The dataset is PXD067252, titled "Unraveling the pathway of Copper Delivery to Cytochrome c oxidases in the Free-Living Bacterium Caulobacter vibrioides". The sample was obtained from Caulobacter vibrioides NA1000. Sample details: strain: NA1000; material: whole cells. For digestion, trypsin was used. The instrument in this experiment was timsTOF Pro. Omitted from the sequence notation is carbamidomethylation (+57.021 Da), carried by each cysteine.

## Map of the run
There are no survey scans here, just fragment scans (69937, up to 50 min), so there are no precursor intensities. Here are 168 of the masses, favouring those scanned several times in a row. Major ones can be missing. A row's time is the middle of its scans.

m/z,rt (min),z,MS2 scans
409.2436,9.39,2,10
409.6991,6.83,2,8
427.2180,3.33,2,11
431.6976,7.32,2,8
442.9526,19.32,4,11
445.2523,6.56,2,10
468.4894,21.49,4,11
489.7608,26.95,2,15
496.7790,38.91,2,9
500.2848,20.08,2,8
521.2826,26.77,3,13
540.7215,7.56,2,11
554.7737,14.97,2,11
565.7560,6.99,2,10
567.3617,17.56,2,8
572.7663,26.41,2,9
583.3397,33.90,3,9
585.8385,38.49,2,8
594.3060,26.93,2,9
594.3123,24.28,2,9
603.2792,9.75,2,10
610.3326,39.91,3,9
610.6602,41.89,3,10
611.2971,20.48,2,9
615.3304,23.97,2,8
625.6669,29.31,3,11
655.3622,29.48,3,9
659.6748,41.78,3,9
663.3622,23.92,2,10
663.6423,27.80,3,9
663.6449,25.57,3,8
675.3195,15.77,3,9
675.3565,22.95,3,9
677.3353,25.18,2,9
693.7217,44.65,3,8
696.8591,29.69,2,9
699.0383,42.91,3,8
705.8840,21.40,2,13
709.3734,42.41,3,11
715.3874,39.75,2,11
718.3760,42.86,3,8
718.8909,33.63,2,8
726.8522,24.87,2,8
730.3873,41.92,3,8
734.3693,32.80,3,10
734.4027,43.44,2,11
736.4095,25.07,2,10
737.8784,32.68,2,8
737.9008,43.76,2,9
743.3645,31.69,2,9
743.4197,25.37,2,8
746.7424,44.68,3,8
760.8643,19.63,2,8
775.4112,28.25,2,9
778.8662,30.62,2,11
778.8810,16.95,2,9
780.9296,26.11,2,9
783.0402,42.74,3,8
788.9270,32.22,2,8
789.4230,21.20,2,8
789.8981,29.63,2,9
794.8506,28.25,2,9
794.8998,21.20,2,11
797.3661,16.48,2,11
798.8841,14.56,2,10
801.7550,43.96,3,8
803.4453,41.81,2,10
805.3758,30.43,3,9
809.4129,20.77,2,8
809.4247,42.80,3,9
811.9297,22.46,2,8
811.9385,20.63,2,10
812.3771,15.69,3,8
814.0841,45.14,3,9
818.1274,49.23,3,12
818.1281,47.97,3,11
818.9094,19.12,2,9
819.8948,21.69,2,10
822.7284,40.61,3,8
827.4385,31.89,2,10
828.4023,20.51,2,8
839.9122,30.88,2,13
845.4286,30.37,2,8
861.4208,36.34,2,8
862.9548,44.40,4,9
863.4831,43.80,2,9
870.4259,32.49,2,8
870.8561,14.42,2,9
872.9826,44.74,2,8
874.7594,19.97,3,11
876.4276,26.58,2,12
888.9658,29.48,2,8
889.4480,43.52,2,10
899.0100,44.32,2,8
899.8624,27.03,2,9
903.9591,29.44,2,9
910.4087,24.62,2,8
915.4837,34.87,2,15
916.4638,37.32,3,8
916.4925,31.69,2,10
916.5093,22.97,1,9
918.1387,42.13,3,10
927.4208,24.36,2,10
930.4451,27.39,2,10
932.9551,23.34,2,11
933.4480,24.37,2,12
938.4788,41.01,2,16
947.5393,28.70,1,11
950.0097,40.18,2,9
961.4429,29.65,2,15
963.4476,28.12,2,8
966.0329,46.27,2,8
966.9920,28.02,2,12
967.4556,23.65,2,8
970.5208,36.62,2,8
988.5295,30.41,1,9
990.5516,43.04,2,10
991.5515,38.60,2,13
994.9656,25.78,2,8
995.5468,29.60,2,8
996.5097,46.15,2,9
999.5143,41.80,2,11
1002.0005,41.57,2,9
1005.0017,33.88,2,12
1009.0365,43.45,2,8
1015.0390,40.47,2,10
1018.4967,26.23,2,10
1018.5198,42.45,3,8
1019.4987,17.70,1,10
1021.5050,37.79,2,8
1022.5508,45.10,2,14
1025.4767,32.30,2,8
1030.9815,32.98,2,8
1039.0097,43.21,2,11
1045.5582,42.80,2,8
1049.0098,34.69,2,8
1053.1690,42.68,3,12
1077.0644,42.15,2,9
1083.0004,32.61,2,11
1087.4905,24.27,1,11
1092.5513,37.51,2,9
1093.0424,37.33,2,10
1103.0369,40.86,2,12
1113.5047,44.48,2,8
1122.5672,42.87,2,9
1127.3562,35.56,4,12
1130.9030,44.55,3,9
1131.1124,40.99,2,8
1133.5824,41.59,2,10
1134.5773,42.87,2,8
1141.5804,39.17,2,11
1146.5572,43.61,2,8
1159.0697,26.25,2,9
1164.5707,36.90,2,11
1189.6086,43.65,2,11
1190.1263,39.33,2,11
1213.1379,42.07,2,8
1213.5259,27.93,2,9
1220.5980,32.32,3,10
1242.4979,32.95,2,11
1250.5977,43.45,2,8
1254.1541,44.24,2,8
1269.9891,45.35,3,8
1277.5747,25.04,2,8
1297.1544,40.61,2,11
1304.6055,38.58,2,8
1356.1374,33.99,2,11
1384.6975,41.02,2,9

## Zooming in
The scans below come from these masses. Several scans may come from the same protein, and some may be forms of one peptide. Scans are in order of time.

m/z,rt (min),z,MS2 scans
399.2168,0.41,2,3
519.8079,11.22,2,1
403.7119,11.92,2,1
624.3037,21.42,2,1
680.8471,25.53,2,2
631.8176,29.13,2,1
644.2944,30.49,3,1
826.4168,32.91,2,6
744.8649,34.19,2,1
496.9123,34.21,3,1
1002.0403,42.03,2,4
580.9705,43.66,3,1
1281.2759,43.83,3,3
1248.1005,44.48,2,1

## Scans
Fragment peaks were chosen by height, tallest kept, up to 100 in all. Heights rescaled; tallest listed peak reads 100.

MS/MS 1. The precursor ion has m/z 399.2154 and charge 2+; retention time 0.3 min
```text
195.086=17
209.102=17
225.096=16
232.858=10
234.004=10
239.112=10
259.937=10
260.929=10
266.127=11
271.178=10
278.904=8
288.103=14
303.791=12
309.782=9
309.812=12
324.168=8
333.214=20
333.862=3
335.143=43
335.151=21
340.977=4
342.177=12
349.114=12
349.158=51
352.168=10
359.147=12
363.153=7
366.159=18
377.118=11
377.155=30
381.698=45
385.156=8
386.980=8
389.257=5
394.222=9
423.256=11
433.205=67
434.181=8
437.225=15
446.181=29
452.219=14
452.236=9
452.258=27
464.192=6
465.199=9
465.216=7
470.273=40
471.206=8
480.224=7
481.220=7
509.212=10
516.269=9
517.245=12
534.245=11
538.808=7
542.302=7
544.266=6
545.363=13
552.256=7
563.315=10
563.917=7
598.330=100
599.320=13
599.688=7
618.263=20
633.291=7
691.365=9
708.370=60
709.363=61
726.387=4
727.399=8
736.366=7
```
Fragment matches: b3-18 (239.112) | GAH internal (266.127) | HSV internal (324.168) | y3 (333.214) | a5 (437.225) | y4-18 (452.258) | b5 (465.216) | y4 (470.273) | b6-18 (534.245) | b6 (552.256) | y6 (598.330) | y7-18 (708.370) | y7-17 (709.363) | y7 (726.387)
Match: AQGAHSVK (very high, 98%)
From: TolB protein (CCNA_00115, A0A0H3C2S9)

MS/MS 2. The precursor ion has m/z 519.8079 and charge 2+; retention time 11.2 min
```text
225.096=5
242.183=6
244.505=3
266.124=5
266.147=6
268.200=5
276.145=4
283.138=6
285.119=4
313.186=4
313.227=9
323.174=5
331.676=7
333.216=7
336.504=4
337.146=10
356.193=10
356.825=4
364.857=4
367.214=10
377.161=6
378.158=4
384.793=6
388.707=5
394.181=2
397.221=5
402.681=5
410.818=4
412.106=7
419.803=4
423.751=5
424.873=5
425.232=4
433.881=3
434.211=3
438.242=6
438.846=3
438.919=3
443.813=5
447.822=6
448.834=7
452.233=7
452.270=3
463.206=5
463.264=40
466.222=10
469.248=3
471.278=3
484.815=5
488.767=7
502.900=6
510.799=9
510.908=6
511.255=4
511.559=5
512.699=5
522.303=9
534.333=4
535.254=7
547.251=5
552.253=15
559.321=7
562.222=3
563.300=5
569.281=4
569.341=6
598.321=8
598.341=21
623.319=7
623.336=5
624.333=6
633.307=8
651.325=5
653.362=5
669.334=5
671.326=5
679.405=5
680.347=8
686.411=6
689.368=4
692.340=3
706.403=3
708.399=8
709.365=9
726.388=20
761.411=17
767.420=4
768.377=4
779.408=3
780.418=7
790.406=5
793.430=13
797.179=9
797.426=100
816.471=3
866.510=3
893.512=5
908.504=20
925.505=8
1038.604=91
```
Compared with scan 1, the neutral mass is about 241.19 Da heavier. Shared peaks include scan 1's y3, y6 and y7. Shifted by that mass: scan 1's b5 to 706.403 (b7 here), b6 to 793.430 (b8 here).
Fragment matches: b2 (242.183) | GAH internal (266.124) | b3 (313.227) | y3 (333.216) | b8-17^2+ (388.707) | QGAH internal (394.181) | b8^2+ (397.221) | b9-17^2+ (438.242) | y4-18 (452.270) | y9^2+ (463.264) | precursor-18^2+ (510.799) | b6 (569.341) | y6 (598.321) | b7-17 (689.368) | b7 (706.403) | y7-17 (709.365) | y7 (726.388) | y8-18 (779.408) | b8 (793.430) | y8 (797.426) | y9-17 (908.504) | y9 (925.505) | precursor (1038.604)
Match: LKAQGAHSVK (very high, 99%)
From: TolB protein (CCNA_00115, A0A0H3C2S9)

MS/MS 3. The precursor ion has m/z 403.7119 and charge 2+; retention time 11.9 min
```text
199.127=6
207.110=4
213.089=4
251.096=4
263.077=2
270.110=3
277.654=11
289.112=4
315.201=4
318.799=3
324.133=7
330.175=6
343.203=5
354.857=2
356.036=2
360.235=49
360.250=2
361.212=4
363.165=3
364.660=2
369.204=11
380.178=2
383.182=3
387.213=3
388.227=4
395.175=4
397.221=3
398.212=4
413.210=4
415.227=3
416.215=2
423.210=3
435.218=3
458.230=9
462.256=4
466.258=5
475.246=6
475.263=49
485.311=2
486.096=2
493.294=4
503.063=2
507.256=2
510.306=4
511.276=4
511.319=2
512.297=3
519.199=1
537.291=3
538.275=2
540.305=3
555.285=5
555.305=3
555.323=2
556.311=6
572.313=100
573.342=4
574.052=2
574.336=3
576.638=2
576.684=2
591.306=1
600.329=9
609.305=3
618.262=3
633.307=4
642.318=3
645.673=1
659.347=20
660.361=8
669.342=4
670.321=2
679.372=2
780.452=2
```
Fragment matches: a2 (207.110) | PD internal (213.089) | PDG internal (270.110) | y5-18^2+ (277.654) | y6^2+ (330.175) | y3-17 (343.203) | y3 (360.235) | y4-17 (458.230) | y4 (475.263) | y5-17 (555.285) | y5 (572.313) | y6-17 (642.318) | y6 (659.347)
Match: FSPDGKR (high, 95%)
From: TolB protein (CCNA_00115, A0A0H3C2S9)

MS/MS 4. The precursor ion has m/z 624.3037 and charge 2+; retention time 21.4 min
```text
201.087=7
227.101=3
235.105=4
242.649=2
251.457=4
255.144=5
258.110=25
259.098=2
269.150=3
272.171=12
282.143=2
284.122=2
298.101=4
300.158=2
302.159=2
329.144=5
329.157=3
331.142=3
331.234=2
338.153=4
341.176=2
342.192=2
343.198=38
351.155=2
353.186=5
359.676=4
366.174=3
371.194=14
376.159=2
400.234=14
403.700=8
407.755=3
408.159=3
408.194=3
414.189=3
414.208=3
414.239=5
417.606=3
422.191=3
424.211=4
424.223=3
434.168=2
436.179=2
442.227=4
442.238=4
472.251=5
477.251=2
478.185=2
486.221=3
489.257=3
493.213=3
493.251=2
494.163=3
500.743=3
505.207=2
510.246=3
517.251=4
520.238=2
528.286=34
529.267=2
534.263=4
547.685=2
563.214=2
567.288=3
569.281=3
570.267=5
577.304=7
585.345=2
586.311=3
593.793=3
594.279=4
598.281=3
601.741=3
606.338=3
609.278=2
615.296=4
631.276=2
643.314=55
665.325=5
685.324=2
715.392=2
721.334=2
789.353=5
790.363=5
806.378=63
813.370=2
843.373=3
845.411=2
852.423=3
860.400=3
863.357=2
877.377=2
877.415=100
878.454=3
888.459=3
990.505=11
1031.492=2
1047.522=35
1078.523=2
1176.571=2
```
Fragment matches: b2 (201.087) | y2-17 (255.144) | b3 (258.110) | y2 (272.171) | EGL-18 internal (282.143) | EGL internal (300.158) | a4 (343.198) | b4-18 (353.186) | b4 (371.194) | y3 (400.234) | y6^2+ (403.700) | b5-18 (424.223) | b5 (442.227) | y4 (528.286) | precursor-18^2+ (615.296) | y5 (643.314) | y6-17 (789.353) | y6 (806.378) | y7-17 (860.400) | y7 (877.415) | y8 (990.505) | y9 (1047.522) | y10 (1176.571)
Match: AEGLAYDQQPR (very high, 99%)
From: TolB protein (CCNA_00115, A0A0H3C2S9)

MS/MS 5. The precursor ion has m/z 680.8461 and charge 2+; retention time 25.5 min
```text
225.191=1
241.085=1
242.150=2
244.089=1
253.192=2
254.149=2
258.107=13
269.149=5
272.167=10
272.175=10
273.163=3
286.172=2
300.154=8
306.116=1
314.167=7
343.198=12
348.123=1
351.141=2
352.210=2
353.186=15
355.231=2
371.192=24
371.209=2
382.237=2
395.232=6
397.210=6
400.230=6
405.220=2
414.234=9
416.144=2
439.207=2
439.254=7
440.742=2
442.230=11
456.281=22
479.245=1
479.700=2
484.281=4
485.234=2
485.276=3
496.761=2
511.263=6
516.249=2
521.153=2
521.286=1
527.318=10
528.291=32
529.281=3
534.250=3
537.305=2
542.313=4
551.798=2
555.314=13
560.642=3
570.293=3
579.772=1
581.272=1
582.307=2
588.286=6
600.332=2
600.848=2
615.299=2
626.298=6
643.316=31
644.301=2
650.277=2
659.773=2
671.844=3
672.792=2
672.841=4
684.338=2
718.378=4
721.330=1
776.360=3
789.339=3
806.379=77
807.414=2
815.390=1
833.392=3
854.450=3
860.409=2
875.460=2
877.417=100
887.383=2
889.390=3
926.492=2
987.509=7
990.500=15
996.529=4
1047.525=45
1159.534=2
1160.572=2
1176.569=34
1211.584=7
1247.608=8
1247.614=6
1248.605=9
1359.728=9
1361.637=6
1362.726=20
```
Compared with scan 4, the neutral mass is about 113.08 Da heavier. Recurring here: scan 4's y3, y4, y5, y6, y7, y8, y9 and y10. Shifted by that mass: scan 4's b2 to 314.167 (b3 here), b3 to 371.192 (b4 here), b4 to 484.281 (b5 here), b5 to 555.314 (b6 here).
Fragment matches: GLA internal (242.150) | AEG internal (258.107) | y2 (272.175) | a3 (286.172) | EGL internal (300.154) | b3 (314.167) | a4 (343.198) | b4-18 (353.186) | b4 (371.192) | y3 (400.230) | y7^2+ (439.207) | a5 (456.281) | b5 (484.281) | y4-17 (511.263) | a6 (527.318) | y4 (528.291) | b6-18 (537.305) | b6 (555.314) | y10-18^2+ (579.772) | y11-18^2+ (615.299) | y5-17 (626.298) | y5 (643.316) | precursor-18^2+ (671.844) | b7 (718.378) | y6 (806.379) | b8-18 (815.390) | b8 (833.392) | y7 (877.417) | y8 (990.500) | y9 (1047.525) | y10-17 (1159.534) | y10 (1176.569) | y11 (1247.608) | y11 M+1 (1248.605)
Match: IAEGLAYDQQPR (very high, 99%)
From: TolB protein (CCNA_00115, A0A0H3C2S9)

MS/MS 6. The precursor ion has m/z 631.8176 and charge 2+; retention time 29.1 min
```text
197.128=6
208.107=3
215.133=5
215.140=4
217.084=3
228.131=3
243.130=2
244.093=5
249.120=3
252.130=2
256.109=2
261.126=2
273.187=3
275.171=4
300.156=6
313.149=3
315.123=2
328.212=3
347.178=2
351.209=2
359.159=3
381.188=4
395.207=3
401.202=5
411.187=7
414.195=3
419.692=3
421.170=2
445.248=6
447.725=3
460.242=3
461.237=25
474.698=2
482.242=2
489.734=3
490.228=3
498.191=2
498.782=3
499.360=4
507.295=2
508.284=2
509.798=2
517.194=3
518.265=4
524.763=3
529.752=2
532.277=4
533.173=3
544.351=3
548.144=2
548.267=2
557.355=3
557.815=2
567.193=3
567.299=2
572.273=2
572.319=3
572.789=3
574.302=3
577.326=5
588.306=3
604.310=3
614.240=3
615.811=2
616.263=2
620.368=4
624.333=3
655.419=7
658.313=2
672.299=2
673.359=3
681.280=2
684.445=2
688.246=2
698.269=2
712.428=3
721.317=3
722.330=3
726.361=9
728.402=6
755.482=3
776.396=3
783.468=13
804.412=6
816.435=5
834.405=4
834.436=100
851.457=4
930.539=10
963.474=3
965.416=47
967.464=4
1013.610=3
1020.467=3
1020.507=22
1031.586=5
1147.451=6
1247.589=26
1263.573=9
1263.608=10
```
Fragment matches: a2 (215.140) | b2 (243.130) | ADG internal (244.093) | b3 (300.156) | b4-18 (411.187) | YAAD internal (421.170) | PIYA internal (445.248) | y5 (461.237) | y9^2+ (482.242) | y11^2+ (567.299) | y8-18 (816.435) | y8 (834.436) | y9 (963.474) | y10 (1020.507)
Match: ELGEPIYAADGK (high, 90%)
From: TolB protein (CCNA_00115, A0A0H3C2S9)

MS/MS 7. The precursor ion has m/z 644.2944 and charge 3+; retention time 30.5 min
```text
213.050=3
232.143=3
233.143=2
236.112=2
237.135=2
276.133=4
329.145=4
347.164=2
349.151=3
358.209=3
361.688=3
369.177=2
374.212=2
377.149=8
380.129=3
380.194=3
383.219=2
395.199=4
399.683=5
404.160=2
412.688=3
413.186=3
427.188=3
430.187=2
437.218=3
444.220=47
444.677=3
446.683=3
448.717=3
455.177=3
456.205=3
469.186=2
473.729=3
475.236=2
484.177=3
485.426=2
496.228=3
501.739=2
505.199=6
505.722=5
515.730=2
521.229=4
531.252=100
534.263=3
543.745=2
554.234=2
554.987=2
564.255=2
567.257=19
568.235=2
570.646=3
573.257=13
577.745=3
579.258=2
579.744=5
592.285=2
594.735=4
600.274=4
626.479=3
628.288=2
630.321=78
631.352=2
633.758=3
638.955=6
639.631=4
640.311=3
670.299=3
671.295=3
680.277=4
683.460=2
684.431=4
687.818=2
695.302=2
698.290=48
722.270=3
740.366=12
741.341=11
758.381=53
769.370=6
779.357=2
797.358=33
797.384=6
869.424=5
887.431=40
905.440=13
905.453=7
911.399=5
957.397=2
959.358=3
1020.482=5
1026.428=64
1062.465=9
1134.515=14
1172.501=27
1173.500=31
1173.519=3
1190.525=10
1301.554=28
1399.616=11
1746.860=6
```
Fragment matches: y2 (232.143) | b2 (237.135) | FQ internal (276.133) | VND internal (329.145) | y3 (347.164) | b4 (395.199) | y4-17 (427.188) | y4 (444.220) | b9^2+ (456.205) | y9-18^2+ (501.739) | b10-17^2+ (505.199) | y5 (531.252) | b6 (567.257) | y6 (630.321) | a7 (670.299) | b7-18 (680.277) | b7 (698.290) | y7-18 (740.366) | y7-17 (741.341) | y7 (758.381) | a8 (769.370) | b8-18 (779.357) | b8 (797.358) | y8-18 (887.431) | y8 (905.453) | b9 (911.399) | y9 (1020.482) | b10 (1026.428) | y10 (1134.515) | b11 (1173.500) | b12 (1301.554)
Match: VHASGDMVNDFQVSPDGR (very high, 99%)
From: TolB protein (CCNA_00115, A0A0H3C2S9)

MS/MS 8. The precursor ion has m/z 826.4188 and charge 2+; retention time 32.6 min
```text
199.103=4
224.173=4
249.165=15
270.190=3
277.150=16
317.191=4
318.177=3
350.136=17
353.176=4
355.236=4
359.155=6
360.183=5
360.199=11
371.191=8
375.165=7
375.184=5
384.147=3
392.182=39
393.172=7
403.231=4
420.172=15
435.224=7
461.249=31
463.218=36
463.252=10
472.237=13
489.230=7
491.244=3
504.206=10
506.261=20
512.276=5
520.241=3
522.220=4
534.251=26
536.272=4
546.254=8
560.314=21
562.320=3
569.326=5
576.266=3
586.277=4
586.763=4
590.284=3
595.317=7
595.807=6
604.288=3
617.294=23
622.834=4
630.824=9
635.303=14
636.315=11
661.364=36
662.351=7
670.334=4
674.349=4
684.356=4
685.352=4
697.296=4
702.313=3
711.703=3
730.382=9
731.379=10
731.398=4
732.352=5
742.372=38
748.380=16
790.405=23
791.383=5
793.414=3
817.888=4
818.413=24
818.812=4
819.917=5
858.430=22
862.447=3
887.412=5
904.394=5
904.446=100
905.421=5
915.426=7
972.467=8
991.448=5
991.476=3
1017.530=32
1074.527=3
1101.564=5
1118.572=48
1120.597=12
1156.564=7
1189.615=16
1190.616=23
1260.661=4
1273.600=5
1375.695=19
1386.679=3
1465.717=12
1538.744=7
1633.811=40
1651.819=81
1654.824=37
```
Fragment matches: b2 (277.150) | YDA internal (350.136) | DAAT internal (359.155) | y3 (360.199) | b3 (392.182) | a4 (435.224) | y4 (461.249) | b4 (463.218) | a5 (506.261) | b5 (534.251) | y5 (560.314) | y11^2+ (595.317) | b6-18 (617.294) | y12^2+ (630.824) | b6 (635.303) | y6 (661.364) | b7-18 (730.382) | b7 (748.380) | y7 (790.405) | b8 (862.447) | y8-17 (887.412) | y8 (904.446) | b9 (991.476) | y9 (1017.530) | b10-18 (1074.527) | y10-17 (1101.564) | y10 (1118.572) | y11 (1189.615) | y11 M+1 (1190.616) | y12 (1260.661) | y13 (1375.695) | y14 (1538.744) | precursor (1651.819)
Match: LYDAATLNETVTGQR (very high, 99%)
From: TolB protein (CCNA_00115, A0A0H3C2S9)

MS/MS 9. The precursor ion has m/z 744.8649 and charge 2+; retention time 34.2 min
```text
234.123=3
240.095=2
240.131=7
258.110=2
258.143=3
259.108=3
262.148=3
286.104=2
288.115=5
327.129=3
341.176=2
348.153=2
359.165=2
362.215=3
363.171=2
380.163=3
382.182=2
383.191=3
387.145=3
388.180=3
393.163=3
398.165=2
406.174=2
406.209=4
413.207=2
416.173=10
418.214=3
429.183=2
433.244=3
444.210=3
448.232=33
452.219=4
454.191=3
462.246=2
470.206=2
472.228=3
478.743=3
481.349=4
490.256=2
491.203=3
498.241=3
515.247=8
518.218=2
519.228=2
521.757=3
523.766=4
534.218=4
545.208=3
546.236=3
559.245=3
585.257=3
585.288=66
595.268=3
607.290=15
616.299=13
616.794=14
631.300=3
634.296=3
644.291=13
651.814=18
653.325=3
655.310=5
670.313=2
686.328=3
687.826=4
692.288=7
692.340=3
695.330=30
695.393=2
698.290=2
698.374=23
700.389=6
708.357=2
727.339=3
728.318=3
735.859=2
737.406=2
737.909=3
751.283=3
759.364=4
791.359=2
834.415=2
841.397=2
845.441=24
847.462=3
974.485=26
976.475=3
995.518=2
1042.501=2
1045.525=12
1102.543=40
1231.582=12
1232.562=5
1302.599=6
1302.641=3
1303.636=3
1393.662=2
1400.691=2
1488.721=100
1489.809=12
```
Fragment matches: b3-18 (240.131) | AEG internal (258.110) | b3 (258.143) | y2 (262.148) | AEF internal (348.153) | b5 (444.210) | y3 (448.232) | y7-18^2+ (478.743) | b6 (515.247) | y4 (585.288) | y10-18^2+ (607.290) | y10^2+ (616.299) | b7 (644.291) | y11^2+ (651.814) | y12-18^2+ (686.328) | y12^2+ (695.330) | y5 (698.374) | precursor-18^2+ (735.859) | b8 (791.359) | y6 (845.441) | y7 (974.485) | y8 (1045.525) | y9 (1102.543) | y10 (1231.582) | y11 (1302.641) | y11 M+1 (1303.636) | precursor (1488.721)
Match: VSAEGAEFIHWSR (very high, 99%)
From: TolB protein (CCNA_00115, A0A0H3C2S9)

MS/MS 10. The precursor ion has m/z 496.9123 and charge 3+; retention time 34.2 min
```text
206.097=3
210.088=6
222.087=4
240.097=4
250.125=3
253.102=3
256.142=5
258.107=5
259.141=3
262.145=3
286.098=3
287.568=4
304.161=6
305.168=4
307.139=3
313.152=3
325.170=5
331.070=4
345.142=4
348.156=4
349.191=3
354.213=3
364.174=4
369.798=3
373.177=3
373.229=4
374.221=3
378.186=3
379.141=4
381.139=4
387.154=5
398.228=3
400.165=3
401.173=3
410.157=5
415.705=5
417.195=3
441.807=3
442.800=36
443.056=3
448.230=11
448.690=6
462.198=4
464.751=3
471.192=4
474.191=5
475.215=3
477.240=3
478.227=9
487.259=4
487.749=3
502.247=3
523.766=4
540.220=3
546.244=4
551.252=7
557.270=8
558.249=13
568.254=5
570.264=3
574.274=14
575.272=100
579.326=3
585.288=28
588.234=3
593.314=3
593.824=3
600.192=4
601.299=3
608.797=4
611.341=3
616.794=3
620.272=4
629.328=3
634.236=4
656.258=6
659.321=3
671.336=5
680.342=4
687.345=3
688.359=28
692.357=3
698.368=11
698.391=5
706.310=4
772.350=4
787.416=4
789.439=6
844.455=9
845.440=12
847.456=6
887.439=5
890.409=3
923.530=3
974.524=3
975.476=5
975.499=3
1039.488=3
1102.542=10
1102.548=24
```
Same neutral mass as scan 9, at another charge and at about the same time. The peaks in common include scan 9's y3, y4, y5, y6 and y9.
Fragment matches: y3 (448.230) | y7^2+ (487.749) | y4 (585.288) | y5 (698.368) | y6 (845.440) | y9 (1102.542)
Match: VSAEGAEFIHWSR (high, 90%)
From: TolB protein (CCNA_00115, A0A0H3C2S9)

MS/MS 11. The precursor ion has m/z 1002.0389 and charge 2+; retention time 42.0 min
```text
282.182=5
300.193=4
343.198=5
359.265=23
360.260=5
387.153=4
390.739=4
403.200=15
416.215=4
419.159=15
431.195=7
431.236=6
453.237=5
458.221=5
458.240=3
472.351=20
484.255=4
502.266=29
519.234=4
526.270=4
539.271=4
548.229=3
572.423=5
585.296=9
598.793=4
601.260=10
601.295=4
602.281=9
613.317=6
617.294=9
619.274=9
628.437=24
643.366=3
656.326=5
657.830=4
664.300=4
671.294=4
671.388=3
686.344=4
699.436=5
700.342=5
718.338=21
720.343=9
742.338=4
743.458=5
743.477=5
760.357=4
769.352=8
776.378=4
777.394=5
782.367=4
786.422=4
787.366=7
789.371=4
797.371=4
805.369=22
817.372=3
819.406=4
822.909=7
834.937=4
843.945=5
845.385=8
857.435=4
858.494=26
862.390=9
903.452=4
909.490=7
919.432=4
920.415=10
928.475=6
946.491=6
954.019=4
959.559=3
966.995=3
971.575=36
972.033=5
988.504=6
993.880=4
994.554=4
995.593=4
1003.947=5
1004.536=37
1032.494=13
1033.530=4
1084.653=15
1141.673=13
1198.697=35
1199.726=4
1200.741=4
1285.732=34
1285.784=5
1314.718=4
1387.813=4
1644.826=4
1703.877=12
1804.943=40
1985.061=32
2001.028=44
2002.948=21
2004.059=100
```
Fragment matches: b3-18 (282.182) | b3 (300.193) | y3 (359.265) | VTMA internal (403.200) | TMAD internal (419.159) | b4 (431.236) | y4 (472.351) | b5-18 (484.255) | b5 (502.266) | b6 (617.294) | y6 (628.437) | y13^2+ (643.366) | b7-18 (700.342) | b7 (718.338) | y7 (743.458) | b8-18 (787.366) | b8 (805.369) | y17-17^2+ (843.945) | y8 (858.494) | b9 (862.390) | b10 (919.432) | y9 (971.575) | b11 (1032.494) | y10 (1084.653) | y11 (1141.673) | y12 (1198.697) | y13 (1285.732) | b17 (1644.826) | y17 (1703.877) | y18 (1804.943)
Match: VVTMADTSGGIIDDGVIVIK (very high, 99%)
From: TolB protein (CCNA_00115, A0A0H3C2S9)

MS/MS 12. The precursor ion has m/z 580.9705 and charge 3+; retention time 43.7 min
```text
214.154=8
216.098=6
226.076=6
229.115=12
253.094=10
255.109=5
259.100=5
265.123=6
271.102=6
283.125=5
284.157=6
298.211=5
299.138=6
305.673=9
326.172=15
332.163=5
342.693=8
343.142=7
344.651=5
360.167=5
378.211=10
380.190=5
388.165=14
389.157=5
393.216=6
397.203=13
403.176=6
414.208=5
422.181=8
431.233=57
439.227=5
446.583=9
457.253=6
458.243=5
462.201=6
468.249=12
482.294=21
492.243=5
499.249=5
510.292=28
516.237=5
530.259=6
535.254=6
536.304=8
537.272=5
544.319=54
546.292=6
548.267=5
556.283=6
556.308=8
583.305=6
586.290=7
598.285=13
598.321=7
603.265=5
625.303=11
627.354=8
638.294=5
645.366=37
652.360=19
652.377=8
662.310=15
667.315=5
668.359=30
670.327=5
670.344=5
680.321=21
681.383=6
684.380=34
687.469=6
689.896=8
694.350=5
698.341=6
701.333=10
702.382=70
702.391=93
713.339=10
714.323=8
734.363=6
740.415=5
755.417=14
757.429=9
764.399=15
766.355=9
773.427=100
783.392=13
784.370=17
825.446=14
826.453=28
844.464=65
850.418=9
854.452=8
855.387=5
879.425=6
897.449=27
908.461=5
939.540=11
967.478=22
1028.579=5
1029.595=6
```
Fragment matches: PVE internal (326.172) | y7-18^2+ (342.693) | a4 (360.167) | y8-18^2+ (378.211) | b4 (388.165) | y4-17 (414.208) | y4 (431.233) | PVEAL internal (510.292) | y5 (544.319) | y6-18 (627.354) | y6 (645.366) | y14-18^2+ (668.359) | y7-18 (684.380) | y7 (702.391) | b7 (713.339) | y8-18 (755.417) | b8-18 (766.355) | y8 (773.427) | b8 (784.370) | y9-18 (826.453) | y9 (844.464) | b9-18 (879.425) | b9 (897.449) | y10-18 (939.540) | y11 (1028.579)
Match: GGWSPVEALAAGTINAAR (very high, 99%)
From: TolB protein (CCNA_00115, A0A0H3C2S9)

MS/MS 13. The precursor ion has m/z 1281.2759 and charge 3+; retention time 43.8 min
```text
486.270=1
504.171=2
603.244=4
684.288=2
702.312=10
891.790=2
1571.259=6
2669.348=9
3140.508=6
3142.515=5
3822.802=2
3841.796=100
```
Fragment matches: y4 (486.270) | b4 (504.171) | b5 (603.244) | b6 (702.312) | y29 (3140.508) | precursor (3841.796)
Match: ENMEVVPEGGSLYNMDVTLIQDGNATVEHNVPVDR (low, 60%)
From: TolB protein (CCNA_00115, A0A0H3C2S9), if the peptide is right

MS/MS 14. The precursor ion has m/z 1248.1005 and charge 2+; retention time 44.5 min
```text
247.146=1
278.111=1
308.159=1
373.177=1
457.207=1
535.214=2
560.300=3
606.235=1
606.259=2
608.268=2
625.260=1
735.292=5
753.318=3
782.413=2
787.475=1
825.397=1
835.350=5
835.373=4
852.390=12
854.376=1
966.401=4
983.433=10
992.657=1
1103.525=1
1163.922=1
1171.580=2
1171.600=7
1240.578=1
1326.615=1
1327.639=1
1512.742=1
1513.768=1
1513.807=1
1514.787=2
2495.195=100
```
Fragment matches: y3-17 (373.177) | b4 (535.214) | y5 (560.300) | b5 (606.259) | b6 (753.318) | b7-17 (835.373) | b7 (852.390) | b8-17 (966.401) | b8 (983.433) | y11 (1171.600) | y14 (1512.742) | precursor (2495.195)
Match: QNYEAFVMPLMPGTQEVAVDQK (high, 90%)
From: TolB protein (CCNA_00115, A0A0H3C2S9)

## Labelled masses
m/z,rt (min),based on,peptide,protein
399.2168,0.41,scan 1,AQGAHSVK,TolB protein (A0A0H3C2S9)
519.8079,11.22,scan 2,LKAQGAHSVK,TolB protein (A0A0H3C2S9)
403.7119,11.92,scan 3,FSPDGKR,TolB protein (A0A0H3C2S9)
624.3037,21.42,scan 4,AEGLAYDQQPR,TolB protein (A0A0H3C2S9)
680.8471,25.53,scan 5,IAEGLAYDQQPR,TolB protein (A0A0H3C2S9)
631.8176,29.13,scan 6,ELGEPIYAADGK,TolB protein (A0A0H3C2S9)
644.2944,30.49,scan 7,VHASGDMVNDFQVSPDGR,TolB protein (A0A0H3C2S9)
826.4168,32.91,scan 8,LYDAATLNETVTGQR,TolB protein (A0A0H3C2S9)
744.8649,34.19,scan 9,VSAEGAEFIHWSR,TolB protein (A0A0H3C2S9)
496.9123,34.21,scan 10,VSAEGAEFIHWSR,TolB protein (A0A0H3C2S9)
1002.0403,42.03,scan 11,VVTMADTSGGIIDDGVIVIK,TolB protein (A0A0H3C2S9)
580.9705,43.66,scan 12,GGWSPVEALAAGTINAAR,TolB protein (A0A0H3C2S9)
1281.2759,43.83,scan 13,ENMEVVPEGGSLYNMDVTLIQDGNATVEHNVPVDR (uncertain),"TolB protein (A0A0H3C2S9), if the peptide is right"
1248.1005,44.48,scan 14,QNYEAFVMPLMPGTQEVAVDQK,TolB protein (A0A0H3C2S9)

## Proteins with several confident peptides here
- Scans 1, 2, 3, 4, 5, 6, 7, 8, 9, 10, 11, 12 and 14: 12 peptides of TolB protein (CCNA_00115, A0A0H3C2S9). These scans cover residues 101-119, 206-217, 555-572, 578-599, 608-620, 687-706, 831-840, 1005-1022 and 1067-1081 of its 1109 residues. Scan 13 may belong here too.